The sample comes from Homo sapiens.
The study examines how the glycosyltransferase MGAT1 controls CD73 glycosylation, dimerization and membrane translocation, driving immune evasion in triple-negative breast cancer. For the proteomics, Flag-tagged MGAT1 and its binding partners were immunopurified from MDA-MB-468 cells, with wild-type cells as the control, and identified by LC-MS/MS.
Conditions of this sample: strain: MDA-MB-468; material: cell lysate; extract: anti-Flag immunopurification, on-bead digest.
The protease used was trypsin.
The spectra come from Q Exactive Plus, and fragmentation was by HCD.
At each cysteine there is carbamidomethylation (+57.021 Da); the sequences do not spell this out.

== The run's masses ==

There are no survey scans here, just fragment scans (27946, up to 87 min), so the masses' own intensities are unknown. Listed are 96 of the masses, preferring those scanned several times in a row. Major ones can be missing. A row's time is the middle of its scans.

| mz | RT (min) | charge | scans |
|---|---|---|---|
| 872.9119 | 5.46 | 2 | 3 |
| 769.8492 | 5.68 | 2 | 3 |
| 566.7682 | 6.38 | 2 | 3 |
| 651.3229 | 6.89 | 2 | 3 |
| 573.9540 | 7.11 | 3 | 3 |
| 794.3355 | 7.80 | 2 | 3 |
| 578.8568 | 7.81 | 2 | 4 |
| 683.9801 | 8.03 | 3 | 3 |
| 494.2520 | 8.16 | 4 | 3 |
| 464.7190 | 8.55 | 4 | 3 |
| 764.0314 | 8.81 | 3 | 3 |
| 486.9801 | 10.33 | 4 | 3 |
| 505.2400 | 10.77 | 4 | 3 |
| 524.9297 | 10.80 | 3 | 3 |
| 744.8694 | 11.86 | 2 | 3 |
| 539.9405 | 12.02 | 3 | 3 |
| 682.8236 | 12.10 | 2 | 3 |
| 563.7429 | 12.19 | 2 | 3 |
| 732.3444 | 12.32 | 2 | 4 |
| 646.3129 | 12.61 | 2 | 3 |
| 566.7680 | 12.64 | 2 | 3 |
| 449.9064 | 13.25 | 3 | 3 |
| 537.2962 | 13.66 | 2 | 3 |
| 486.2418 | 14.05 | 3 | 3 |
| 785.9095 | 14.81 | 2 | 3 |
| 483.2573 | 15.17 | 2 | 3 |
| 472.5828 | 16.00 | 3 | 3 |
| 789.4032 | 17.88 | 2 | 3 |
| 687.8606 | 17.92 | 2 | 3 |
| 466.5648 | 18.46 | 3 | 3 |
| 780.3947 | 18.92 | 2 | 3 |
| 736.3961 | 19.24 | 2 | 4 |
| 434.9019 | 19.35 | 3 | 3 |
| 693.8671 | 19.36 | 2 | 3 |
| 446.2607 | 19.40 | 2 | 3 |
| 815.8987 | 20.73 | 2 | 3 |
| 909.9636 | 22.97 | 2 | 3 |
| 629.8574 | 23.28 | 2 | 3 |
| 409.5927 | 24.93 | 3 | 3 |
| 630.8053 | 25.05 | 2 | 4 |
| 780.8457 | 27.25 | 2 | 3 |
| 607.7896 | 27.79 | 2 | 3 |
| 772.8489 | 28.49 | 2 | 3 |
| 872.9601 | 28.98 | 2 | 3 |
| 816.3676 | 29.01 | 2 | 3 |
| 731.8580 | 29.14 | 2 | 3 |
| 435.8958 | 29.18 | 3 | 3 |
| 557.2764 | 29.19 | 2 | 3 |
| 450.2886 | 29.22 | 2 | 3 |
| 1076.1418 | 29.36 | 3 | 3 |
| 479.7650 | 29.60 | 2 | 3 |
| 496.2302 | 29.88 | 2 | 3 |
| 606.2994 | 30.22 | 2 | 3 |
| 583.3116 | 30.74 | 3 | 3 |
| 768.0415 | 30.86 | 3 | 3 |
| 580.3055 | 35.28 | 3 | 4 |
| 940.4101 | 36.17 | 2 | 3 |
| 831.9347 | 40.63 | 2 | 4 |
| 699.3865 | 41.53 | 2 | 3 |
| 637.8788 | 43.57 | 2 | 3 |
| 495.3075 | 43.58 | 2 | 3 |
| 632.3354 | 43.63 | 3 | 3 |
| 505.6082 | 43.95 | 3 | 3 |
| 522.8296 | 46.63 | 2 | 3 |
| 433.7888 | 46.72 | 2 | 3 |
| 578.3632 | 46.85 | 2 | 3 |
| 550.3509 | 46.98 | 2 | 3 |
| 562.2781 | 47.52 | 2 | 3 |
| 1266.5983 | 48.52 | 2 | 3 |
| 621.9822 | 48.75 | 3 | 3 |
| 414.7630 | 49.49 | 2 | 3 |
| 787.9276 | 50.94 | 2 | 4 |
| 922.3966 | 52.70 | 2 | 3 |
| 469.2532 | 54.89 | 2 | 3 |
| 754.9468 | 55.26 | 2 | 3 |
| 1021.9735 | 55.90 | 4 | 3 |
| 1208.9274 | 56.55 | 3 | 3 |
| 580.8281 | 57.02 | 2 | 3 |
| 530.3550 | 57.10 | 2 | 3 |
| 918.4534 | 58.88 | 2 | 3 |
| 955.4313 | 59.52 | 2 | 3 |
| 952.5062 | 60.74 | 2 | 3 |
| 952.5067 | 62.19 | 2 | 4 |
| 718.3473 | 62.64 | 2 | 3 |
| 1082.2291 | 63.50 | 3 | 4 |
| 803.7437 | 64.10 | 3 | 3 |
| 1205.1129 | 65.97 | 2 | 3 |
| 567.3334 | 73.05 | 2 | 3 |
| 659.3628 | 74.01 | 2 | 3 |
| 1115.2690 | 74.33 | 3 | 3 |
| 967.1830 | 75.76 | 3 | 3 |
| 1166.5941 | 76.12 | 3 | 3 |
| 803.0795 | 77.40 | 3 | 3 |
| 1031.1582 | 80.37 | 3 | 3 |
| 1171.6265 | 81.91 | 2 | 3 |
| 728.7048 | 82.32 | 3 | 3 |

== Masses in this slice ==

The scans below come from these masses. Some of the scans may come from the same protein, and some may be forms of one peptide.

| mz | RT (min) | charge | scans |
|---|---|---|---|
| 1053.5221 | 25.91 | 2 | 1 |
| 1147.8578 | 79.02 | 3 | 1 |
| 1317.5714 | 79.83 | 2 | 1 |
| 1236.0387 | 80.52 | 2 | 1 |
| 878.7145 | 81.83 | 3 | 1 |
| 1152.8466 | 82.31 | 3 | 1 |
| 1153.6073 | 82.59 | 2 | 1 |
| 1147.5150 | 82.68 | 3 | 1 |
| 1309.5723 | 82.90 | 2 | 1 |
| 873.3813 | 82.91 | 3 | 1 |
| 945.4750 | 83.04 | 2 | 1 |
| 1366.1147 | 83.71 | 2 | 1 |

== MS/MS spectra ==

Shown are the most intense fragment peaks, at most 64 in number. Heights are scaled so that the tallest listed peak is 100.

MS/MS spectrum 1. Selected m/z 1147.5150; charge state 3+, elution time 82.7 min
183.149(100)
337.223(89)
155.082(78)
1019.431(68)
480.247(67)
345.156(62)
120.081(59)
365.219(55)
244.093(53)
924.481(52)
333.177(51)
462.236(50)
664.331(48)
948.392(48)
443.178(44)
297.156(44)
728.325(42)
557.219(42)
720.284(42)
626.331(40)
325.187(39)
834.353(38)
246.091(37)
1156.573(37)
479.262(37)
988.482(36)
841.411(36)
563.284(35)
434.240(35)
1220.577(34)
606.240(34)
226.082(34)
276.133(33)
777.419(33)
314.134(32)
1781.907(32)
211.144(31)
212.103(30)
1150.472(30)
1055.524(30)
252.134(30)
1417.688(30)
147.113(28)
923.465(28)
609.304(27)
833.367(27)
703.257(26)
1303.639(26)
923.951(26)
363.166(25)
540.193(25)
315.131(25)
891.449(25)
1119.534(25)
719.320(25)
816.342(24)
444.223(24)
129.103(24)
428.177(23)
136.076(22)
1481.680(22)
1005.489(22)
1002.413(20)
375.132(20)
What it could be:
  NPTDEYLDAMMNEAPGPINFTMFLTM(ox)FGEK - very high
Protein: Myosin regulatory light chain 12A (MYL12A, P19105)
Fragment assignments: Imm-F = 120.081; y1-H2O = 129.103; Imm-Y = 136.076; y1 = 147.113; b2 = 212.103; internal-PGP = 252.134; internal-PTD = 314.134; internal-NEA = 315.131; internal-PIN = 325.187; y3 = 333.177; internal-NFT-H2O = 345.156; internal-NFT = 363.166; internal-PGPI = 365.219; internal-MNE = 375.132; b4 = 428.177; internal-PTDE = 443.178; y4-H2O = 462.236; internal-PGPIN = 479.262; y4 = 480.247; b5-NH3 = 540.193; b5 = 557.219; y5-CH4SO = 563.284; internal-PTDEY = 606.240; internal-PGPINF = 626.331; y6-CH4SO = 664.331; b6-NH3 = 703.257; internal-PTDEYL = 719.320; b6 = 720.284; y6 = 728.325; y7-CH4SO = 777.419; b7-NH3 = 816.342; b7 = 833.367; y7 = 841.411; y8-CH4SO = 924.481; b8 = 948.392; y8 = 988.482; b9-NH3 = 1002.413; b9 = 1019.431; y9-CH4SO = 1055.524; b10 = 1150.472; y10-CH4SO = 1156.573; y10 = 1220.577; y11-CH4SO = 1303.639; y12-CH4SO = 1417.688; y12 = 1481.680

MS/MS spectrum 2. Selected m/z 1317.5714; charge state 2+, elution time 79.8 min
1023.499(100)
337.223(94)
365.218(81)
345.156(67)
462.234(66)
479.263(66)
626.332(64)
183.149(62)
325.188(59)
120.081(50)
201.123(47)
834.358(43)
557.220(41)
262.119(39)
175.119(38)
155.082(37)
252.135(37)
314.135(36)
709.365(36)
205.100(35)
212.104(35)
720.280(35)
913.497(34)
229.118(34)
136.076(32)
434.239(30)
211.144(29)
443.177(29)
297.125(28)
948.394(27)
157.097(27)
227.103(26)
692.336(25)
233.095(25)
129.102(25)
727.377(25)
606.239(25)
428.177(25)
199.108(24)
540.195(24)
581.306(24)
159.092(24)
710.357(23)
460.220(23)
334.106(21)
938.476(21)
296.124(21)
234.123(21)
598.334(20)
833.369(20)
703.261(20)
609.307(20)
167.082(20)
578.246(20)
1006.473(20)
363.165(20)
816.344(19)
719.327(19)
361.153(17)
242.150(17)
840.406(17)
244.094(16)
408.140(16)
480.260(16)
Relative to scan 1, the neutral mass is about 806.39 Da lighter. Recurring here: that scan's b2, b4, b5, b6, b7 and b8.
What it could be:
  NPTDEYLDAM(ox)MNEAPGPINFTMF - low
  NPTDEYLDAMM(ox)NEAPGPINFTMF - very low
Positional isomers that this scan does not fully resolve.
Protein: Myosin regulatory light chain 12A (MYL12A, P19105)
Fragment assignments, taking the likeliest candidate: Imm-F = 120.081; Imm-Y = 136.076; b2 = 212.104; internal-PGP = 252.135; b3-NH3 = 296.124; y2 = 297.125; internal-PTD = 314.135; internal-PIN = 325.188; internal-DAM(ox) = 334.106; internal-NFT-H2O = 345.156; internal-NFT = 363.165; internal-PGPI = 365.218; internal-DEY = 408.140; b4 = 428.177; internal-PTDE = 443.177; internal-PGPIN = 479.263; b5-NH3 = 540.195; b5 = 557.220; internal-PTDEY = 606.239; internal-PGPINF = 626.332; b6-NH3 = 703.261; internal-PTDEYL = 719.327; b6 = 720.280; b7-NH3 = 816.344; b7 = 833.369; b8 = 948.394; y9-NH3 = 1006.473; y9 = 1023.499

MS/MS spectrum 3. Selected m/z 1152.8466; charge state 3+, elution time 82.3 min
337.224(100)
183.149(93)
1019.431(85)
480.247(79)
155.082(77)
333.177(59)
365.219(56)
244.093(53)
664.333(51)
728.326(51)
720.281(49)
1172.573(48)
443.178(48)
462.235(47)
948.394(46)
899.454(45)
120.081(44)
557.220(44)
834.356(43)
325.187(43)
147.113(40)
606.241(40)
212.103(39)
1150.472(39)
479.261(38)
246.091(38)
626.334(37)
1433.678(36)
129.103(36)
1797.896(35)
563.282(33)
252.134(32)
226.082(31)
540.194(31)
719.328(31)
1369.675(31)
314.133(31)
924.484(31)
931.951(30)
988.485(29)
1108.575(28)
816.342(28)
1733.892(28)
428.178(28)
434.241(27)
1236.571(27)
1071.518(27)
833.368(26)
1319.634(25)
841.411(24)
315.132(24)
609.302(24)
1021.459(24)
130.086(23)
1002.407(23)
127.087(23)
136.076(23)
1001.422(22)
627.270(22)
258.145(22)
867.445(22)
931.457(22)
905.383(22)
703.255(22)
Relative to scan 1, the neutral mass is about 15.99 Da heavier. Recurring here: that scan's b9, b10, y1, y3, y4, y6, y7 and y8. Shifted by that mass: scan 1's y10 to 1236.571.
What it could be:
  NPTDEYLDAMMNEAPGPINFTM(ox)FLTM(ox)FGEK - very high
Protein: Myosin regulatory light chain 12A (MYL12A, P19105)
Fragment assignments: Imm-F = 120.081; internal-PG-CO = 127.087; y1-H2O = 129.103; y1-NH3 = 130.086; Imm-Y = 136.076; y1 = 147.113; internal-PG = 155.082; b2 = 212.103; internal-NE-H2O = 226.082; internal-NE = 244.093; internal-MN = 246.091; internal-PGP = 252.134; y2-H2O = 258.145; internal-PTD = 314.133; internal-NEA = 315.132; internal-PIN = 325.187; y3 = 333.177; internal-PGPI = 365.219; b4 = 428.178; internal-PTDE = 443.178; y4-H2O = 462.235; internal-PGPIN = 479.261; y4 = 480.247; b5-NH3 = 540.194; b5 = 557.220; y5-CH4SO = 563.282; internal-PTDEY = 606.241; internal-PGPINF = 626.334; y6-CH4SO = 664.333; b6-NH3 = 703.255; internal-PTDEYL = 719.328; b6 = 720.281; y6 = 728.326; b7-NH3 = 816.342; b7 = 833.368; y7 = 841.411; y16-CH4SO(2+) = 899.454; y8-CH4SO = 924.484; y16(2+) = 931.457; y16(2+)+i = 931.951; b8 = 948.394; y8 = 988.485; b9-H2O = 1001.422; b9-NH3 = 1002.407; b9 = 1019.431; y9-CH4SO = 1071.518; b10 = 1150.472; y10-CH4SO = 1172.573; y10 = 1236.571; y11-CH4SO = 1319.634; y12-CH4SO = 1433.678; y16-CH4SO = 1797.896

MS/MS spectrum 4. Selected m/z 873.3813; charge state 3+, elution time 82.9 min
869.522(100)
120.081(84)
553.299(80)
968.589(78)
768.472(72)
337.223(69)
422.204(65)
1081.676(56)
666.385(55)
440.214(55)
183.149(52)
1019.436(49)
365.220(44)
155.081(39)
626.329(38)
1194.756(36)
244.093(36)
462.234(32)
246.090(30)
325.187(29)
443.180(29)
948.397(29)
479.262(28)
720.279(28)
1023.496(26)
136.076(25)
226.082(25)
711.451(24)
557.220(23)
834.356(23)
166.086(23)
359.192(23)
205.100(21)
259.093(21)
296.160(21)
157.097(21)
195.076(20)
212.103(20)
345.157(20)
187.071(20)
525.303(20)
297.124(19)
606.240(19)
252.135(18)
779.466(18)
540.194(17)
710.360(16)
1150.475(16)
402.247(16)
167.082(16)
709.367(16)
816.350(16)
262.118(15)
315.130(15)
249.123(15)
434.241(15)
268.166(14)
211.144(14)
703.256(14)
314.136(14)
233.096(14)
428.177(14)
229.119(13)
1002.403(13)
Against scan 1, this peptide measures about 822.40 Da lighter. Shared peaks include that scan's b2, b4, b5, b6, b8, b9 and b10. Moved by the same mass: that scan's y8 to 166.086 (y1 here).
What it could be:
  NPTDEYLDAMMNEAPGPINFTMF - high
Protein: Myosin regulatory light chain 12A (MYL12A, P19105)
Fragment assignments: Imm-F = 120.081; Imm-Y = 136.076; y1 = 166.086; b2-NH3 = 195.076; b2 = 212.103; internal-PGP = 252.135; internal-GPI = 268.166; y2 = 297.124; internal-PTD = 314.136; internal-NEA = 315.130; internal-PIN = 325.187; internal-PGPI = 365.220; b4 = 428.177; internal-PTDE = 443.180; internal-PGPIN = 479.262; b5-NH3 = 540.194; b5 = 557.220; internal-PTDEY = 606.240; internal-PGPINF = 626.329; b6-NH3 = 703.256; b6 = 720.279; b7-NH3 = 816.350; b8 = 948.397; b9-NH3 = 1002.403; b9 = 1019.436; y9 = 1023.496; b10 = 1150.475

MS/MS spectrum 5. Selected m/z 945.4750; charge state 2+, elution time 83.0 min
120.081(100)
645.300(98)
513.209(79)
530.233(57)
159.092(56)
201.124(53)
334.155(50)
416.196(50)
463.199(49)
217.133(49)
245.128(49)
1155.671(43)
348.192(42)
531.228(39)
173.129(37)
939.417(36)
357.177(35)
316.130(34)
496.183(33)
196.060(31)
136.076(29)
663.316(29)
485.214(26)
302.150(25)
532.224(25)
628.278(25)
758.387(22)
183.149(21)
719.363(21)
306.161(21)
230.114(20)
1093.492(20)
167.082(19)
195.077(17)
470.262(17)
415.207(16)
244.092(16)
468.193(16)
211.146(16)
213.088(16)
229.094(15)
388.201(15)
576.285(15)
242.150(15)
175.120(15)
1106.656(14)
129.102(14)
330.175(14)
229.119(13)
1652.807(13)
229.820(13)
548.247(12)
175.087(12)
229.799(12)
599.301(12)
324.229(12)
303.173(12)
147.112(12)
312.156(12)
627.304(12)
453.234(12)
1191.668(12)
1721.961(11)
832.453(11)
What it could be:
  SIFWELQDIIPFGNNP - high
Protein: Delta(24)-sterol reductase (DHCR24, Q15392)
Fragment assignments: Imm-F = 120.081; Imm-W = 159.092; a2 = 173.129; b2 = 201.124; y2-NH3 = 213.088; y2 = 230.114; internal-PFG = 302.150; internal-IIP = 324.229; b3 = 348.192; internal-LQD = 357.177; internal-PFGN = 416.196; internal-FWE = 463.199; internal-LQDI = 470.262; internal-PFGNN = 530.233; y5 = 548.247; internal-IFWE = 576.285; y6-NH3 = 628.278; y6 = 645.300; b5 = 663.316; y7 = 758.387

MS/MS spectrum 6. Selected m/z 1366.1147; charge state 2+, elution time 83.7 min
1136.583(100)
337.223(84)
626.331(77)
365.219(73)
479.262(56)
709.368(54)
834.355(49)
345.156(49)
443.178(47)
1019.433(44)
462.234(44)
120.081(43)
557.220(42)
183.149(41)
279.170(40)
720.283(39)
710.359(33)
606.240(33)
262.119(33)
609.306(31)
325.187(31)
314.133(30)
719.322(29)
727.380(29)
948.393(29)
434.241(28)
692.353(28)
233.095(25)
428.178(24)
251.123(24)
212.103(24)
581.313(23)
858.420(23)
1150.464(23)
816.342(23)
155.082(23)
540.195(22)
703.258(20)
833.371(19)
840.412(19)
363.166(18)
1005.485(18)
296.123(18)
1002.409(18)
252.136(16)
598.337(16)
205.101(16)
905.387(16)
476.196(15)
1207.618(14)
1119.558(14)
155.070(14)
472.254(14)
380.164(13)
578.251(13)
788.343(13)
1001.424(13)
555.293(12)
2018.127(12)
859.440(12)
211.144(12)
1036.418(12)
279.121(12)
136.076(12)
Against scan 4, the neutral mass is about 113.09 Da heavier. The peaks in common include that scan's b2, b4, b5, b6, b8, b9 and b10. Shifted by that mass: scan 4's y1 to 279.170 (y2 here), y9 to 1136.583 (y10 here).
What it could be:
  NPTDEYLDAMMNEAPGPINFTMFL - high
Protein: Myosin regulatory light chain 12A (MYL12A, P19105)
Fragment assignments: Imm-F = 120.081; Imm-Y = 136.076; b2 = 212.103; internal-PGP = 252.136; y2 = 279.170; b3-NH3 = 296.123; internal-PTD = 314.133; internal-PIN = 325.187; internal-NFT-H2O = 345.156; internal-NFT = 363.166; internal-PGPI = 365.219; internal-FTM = 380.164; b4 = 428.178; internal-PTDE = 443.178; internal-PINF = 472.254; internal-PGPIN = 479.262; b5-NH3 = 540.195; b5 = 557.220; internal-PTDEY = 606.240; internal-PGPINF = 626.331; b6-NH3 = 703.258; internal-PTDEYL = 719.322; b6 = 720.283; b7-NH3 = 816.342; b7 = 833.371; b8 = 948.393; b9-H2O = 1001.424; b9-NH3 = 1002.409; b9 = 1019.433; y10-NH3 = 1119.558; y10 = 1136.583; b10 = 1150.464; y11 = 1207.618

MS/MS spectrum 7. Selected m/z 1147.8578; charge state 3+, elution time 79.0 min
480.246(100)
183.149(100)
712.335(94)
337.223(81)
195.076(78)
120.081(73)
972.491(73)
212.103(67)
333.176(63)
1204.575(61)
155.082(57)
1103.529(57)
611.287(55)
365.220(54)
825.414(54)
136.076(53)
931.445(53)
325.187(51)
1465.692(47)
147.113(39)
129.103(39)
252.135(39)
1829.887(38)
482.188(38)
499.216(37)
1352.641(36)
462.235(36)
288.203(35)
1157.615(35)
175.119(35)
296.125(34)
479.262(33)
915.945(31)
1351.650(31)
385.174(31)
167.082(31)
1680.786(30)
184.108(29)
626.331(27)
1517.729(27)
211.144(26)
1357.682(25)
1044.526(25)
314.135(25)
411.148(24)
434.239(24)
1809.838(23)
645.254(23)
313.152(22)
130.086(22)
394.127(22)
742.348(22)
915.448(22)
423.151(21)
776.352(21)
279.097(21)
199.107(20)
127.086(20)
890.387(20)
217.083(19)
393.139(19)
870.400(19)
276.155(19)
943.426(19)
What it could be:
  NPTDEYLDAM(ox)MNEAPGPINFTMFLTMFGEK via the M+1 peak - low
  NPTDEYLDAMM(ox)NEAPGPINFTMFLTMFGEK via the M+1 peak - low
Positional isomers that this scan does not fully resolve.
Protein: Myosin regulatory light chain 12A (MYL12A, P19105)
Fragment assignments, taking the likeliest candidate: Imm-F = 120.081; internal-PG-CO = 127.086; y1-H2O = 129.103; y1-NH3 = 130.086; Imm-Y = 136.076; y1 = 147.113; internal-PG = 155.082; internal-PI-CO = 183.149; a2 = 184.108; b2-NH3 = 195.076; internal-PT = 199.107; internal-PI = 211.144; b2 = 212.103; internal-TD = 217.083; internal-PGP = 252.135; y2 = 276.155; b3-NH3 = 296.125; b3 = 313.152; internal-PTD = 314.135; internal-PIN = 325.187; y3 = 333.176; internal-PGPI = 365.220; b4-NH3 = 411.148; y4-H2O = 462.235; internal-PGPIN = 479.262; y4 = 480.246; y5 = 611.287; internal-PGPINF = 626.331; y6 = 712.335; y7 = 825.414; y16(2+) = 915.448; y16(2+)+i = 915.945; y8 = 972.491; y9 = 1103.529; y10 = 1204.575; y11 = 1351.650; y11+i = 1352.641; y12 = 1465.692; y16 = 1829.887

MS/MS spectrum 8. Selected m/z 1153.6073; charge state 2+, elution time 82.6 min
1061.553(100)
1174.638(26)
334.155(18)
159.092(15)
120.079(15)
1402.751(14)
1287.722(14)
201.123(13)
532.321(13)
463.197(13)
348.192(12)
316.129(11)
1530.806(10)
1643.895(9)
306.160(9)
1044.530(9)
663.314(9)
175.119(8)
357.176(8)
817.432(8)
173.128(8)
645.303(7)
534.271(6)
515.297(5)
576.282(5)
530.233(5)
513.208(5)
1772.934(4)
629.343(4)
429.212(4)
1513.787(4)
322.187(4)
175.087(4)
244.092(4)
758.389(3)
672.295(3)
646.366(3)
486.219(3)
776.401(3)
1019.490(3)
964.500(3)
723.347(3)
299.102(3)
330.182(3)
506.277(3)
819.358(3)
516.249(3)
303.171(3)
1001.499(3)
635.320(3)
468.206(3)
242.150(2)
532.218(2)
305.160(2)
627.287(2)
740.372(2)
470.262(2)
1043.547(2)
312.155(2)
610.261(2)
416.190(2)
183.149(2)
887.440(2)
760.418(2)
Relative to scan 5, the neutral mass is about 416.26 Da heavier. Recurring here: that scan's b2, b3 and b5. Shifted by that mass: that scan's y2 to 646.366 (y5 here), y5 to 964.500 (y8 here), y6 to 1061.553 (y9 here), y7 to 1174.638 (y10 here).
What it could be:
  SIFWELQDIIPFGNNPIFR - very high
Protein: Delta(24)-sterol reductase (DHCR24, Q15392)
Fragment assignments: Imm-F = 120.079; Imm-W = 159.092; a2 = 173.128; y1 = 175.119; b2 = 201.123; internal-LQ = 242.150; internal-QD = 244.092; y2-NH3 = 305.160; internal-FW-CO = 306.160; internal-WE = 316.129; y2 = 322.187; b3-H2O = 330.182; internal-FW = 334.155; b3 = 348.192; internal-LQD = 357.176; internal-PFGN = 416.190; internal-WEL = 429.212; internal-FWE = 463.197; internal-LQDI = 470.262; internal-ELQD = 486.219; a4 = 506.277; y4-NH3 = 515.297; internal-PFGNN = 530.233; y4 = 532.321; b4 = 534.271; internal-IFWE = 576.282; internal-PFGNNP = 627.287; y5-NH3 = 629.343; a5 = 635.320; b5-H2O = 645.303; y5 = 646.366; b5 = 663.314; b6-H2O = 758.389; y6 = 760.418; b6 = 776.401; y7 = 817.432; y8 = 964.500; b8 = 1019.490; y9-NH3 = 1044.530; y9 = 1061.553; y10 = 1174.638; y11 = 1287.722; y12 = 1402.751; y13-NH3 = 1513.787; y13 = 1530.806; y14 = 1643.895; y15 = 1772.934

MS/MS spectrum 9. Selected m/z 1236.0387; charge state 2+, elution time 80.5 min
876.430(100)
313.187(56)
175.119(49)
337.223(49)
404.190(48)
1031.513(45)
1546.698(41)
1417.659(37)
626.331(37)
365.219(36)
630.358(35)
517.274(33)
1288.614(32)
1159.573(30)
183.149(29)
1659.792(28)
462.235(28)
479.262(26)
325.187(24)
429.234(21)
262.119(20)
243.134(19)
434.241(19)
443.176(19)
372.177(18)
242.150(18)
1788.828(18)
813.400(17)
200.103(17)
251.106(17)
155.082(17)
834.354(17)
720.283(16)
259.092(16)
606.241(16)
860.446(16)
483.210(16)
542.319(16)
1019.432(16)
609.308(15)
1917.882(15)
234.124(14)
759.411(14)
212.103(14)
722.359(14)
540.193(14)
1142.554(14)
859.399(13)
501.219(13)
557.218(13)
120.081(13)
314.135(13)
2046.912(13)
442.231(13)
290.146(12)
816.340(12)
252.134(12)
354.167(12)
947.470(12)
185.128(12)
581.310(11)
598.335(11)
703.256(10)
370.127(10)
Relative to scan 4, this peptide measures about 147.06 Da lighter. Recurring here: scan 4's b2, b5, b6 and b9. Shifted by that mass: that scan's y9 to 876.430 (y8 here).
What it could be:
  NPTDEYLDAMMNEAPGPINFTM - high
Protein: Myosin regulatory light chain 12A (MYL12A, P19105)
Fragment assignments: Imm-F = 120.081; b2 = 212.103; y2 = 251.106; b5-NH3 = 540.193; b5 = 557.218; b6-NH3 = 703.256; b6 = 720.283; y6 = 722.359; b7-NH3 = 816.340; y8-NH3 = 859.399; y8 = 876.430; y9 = 947.470; b9 = 1019.432

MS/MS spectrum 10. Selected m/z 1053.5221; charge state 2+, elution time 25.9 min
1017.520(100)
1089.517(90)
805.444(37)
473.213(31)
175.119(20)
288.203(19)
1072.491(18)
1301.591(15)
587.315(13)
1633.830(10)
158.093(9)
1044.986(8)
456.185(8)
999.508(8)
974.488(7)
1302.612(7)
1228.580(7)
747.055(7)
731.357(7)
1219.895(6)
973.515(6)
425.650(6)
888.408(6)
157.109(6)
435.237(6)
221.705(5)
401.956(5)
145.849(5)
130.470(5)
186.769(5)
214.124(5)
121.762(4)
What it could be:
  RGSGDTSSLIDPDTSLSELR - high
Protein: Leucine-rich repeat flightless-interacting protein 2 (LRRFIP2, Q9Y608)
Fragment assignments: y1-H2O = 157.109; y1-NH3 = 158.093; y1 = 175.119; y2 = 288.203; b5-NH3 = 456.185; b5 = 473.213; y7 = 805.444; b10 = 974.488; y9-H2O = 999.508; y9 = 1017.520; b11-NH3 = 1072.491; b11 = 1089.517; b13 = 1301.591; y15 = 1633.830

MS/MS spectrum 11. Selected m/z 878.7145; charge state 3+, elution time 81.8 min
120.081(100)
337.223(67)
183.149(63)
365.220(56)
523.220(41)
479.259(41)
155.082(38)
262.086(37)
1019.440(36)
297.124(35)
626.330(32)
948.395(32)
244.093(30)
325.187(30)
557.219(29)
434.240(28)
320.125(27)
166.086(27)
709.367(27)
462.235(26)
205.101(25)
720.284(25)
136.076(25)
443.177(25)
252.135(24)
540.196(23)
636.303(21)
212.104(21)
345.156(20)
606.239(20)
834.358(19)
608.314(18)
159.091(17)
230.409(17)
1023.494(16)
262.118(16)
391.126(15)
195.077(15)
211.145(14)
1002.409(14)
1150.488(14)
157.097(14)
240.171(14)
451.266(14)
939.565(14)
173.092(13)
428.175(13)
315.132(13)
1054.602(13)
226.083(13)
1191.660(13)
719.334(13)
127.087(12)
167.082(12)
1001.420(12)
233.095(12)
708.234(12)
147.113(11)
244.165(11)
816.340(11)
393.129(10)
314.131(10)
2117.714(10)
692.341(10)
Relative to scan 4, this peptide measures about 16.00 Da heavier. Recurring here: scan 4's b5, b6, b8, b9, b10, y1, y2 and y9.
What it could be:
  NPTDEYLDAMM(ox)NEAPGPINFTMF - high
  NPTDEYLDAM(ox)MNEAPGPINFTMF - very low
Positional isomers that this scan does not fully resolve.
Protein: Myosin regulatory light chain 12A (MYL12A, P19105)
Fragment assignments, taking the likeliest candidate: Imm-F = 120.081; Imm-Y = 136.076; y1 = 166.086; b2-NH3 = 195.077; b2 = 212.104; internal-PGP = 252.135; y2 = 297.124; internal-NEA = 315.132; internal-PIN = 325.187; internal-PGPI = 365.220; internal-M(ox)NE = 391.126; internal-MM(ox)N = 393.129; b4 = 428.175; internal-PTDE = 443.177; internal-PGPIN = 479.259; b5-NH3 = 540.196; b5 = 557.219; internal-PTDEY = 606.239; internal-PGPINF = 626.330; b6 = 720.284; b7-NH3 = 816.340; b8 = 948.395; b9-H2O = 1001.420; b9-NH3 = 1002.409; b9 = 1019.440; y9 = 1023.494; b10 = 1150.488

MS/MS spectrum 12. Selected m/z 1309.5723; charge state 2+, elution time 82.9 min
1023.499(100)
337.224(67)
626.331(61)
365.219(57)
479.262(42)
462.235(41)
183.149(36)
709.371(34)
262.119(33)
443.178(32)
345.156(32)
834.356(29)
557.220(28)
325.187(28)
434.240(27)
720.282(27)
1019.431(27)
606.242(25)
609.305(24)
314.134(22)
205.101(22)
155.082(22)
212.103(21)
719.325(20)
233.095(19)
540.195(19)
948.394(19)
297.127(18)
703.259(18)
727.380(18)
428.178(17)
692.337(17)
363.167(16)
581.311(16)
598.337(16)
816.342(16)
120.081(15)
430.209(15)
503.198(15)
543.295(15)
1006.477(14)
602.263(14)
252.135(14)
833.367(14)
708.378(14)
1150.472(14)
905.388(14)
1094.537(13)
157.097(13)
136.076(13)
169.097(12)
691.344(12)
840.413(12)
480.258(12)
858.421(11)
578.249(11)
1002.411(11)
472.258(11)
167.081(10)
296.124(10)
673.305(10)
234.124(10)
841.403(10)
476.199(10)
The same neutral mass as scan 4, at another charge and at about the same time. Shared peaks include that scan's b4, b5, b6, b8, b9, b10, y2 and y9.
What it could be:
  NPTDEYLDAMMNEAPGPINFTMF - very high
Protein: Myosin regulatory light chain 12A (MYL12A, P19105)
Fragment assignments: Imm-F = 120.081; Imm-Y = 136.076; b2 = 212.103; internal-PGP = 252.135; b3-NH3 = 296.124; y2 = 297.127; internal-PTD = 314.134; internal-PIN = 325.187; internal-NFT-H2O = 345.156; internal-NFT = 363.167; internal-PGPI = 365.219; b4 = 428.178; internal-PTDE = 443.178; internal-PINF = 472.258; internal-PGPIN = 479.262; b5-NH3 = 540.195; b5 = 557.220; internal-PTDEY = 606.242; internal-PGPINF = 626.331; b6-NH3 = 703.259; internal-PTDEYL = 719.325; b6 = 720.282; b7-NH3 = 816.342; b7 = 833.367; b8 = 948.394; b9-NH3 = 1002.411; y9-NH3 = 1006.477; b9 = 1019.431; y9 = 1023.499; y10 = 1094.537; b10 = 1150.472

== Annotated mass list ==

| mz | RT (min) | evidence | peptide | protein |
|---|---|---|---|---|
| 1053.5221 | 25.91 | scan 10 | RGSGDTSSLIDPDTSLSELR | LRRFIP2 |
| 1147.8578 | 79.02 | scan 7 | NPTDEYLDAM(ox)MNEAPGPINFTMFLTMFGEK via the M+1 peak (site uncertain) | MYL12A |
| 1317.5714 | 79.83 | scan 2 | NPTDEYLDAM(ox)MNEAPGPINFTMF (site uncertain) | MYL12A |
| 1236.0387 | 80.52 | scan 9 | NPTDEYLDAMMNEAPGPINFTM | MYL12A |
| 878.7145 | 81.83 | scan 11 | NPTDEYLDAMM(ox)NEAPGPINFTMF (site uncertain) | MYL12A |
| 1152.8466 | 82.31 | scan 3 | NPTDEYLDAMMNEAPGPINFTM(ox)FLTM(ox)FGEK | MYL12A |
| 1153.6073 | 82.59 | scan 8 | SIFWELQDIIPFGNNPIFR | DHCR24 |
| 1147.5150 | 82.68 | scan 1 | NPTDEYLDAMMNEAPGPINFTMFLTM(ox)FGEK | MYL12A |
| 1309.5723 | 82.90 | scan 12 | NPTDEYLDAMMNEAPGPINFTMF | MYL12A |
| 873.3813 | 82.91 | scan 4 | NPTDEYLDAMMNEAPGPINFTMF | MYL12A |
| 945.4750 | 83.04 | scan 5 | SIFWELQDIIPFGNNP | DHCR24 |
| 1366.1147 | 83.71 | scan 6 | NPTDEYLDAMMNEAPGPINFTMFL | MYL12A |

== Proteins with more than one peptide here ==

- Scans 1, 2, 3, 4, 6, 7, 9, 11 and 12: 4 peptides of Myosin regulatory light chain 12A (MYL12A, P19105). These scans cover residues 63-92 of its 171 residues.
- Scans 5 and 8: 2 peptides of Delta(24)-sterol reductase (DHCR24, Q15392). These scans cover residues 334-352 of its 516 residues.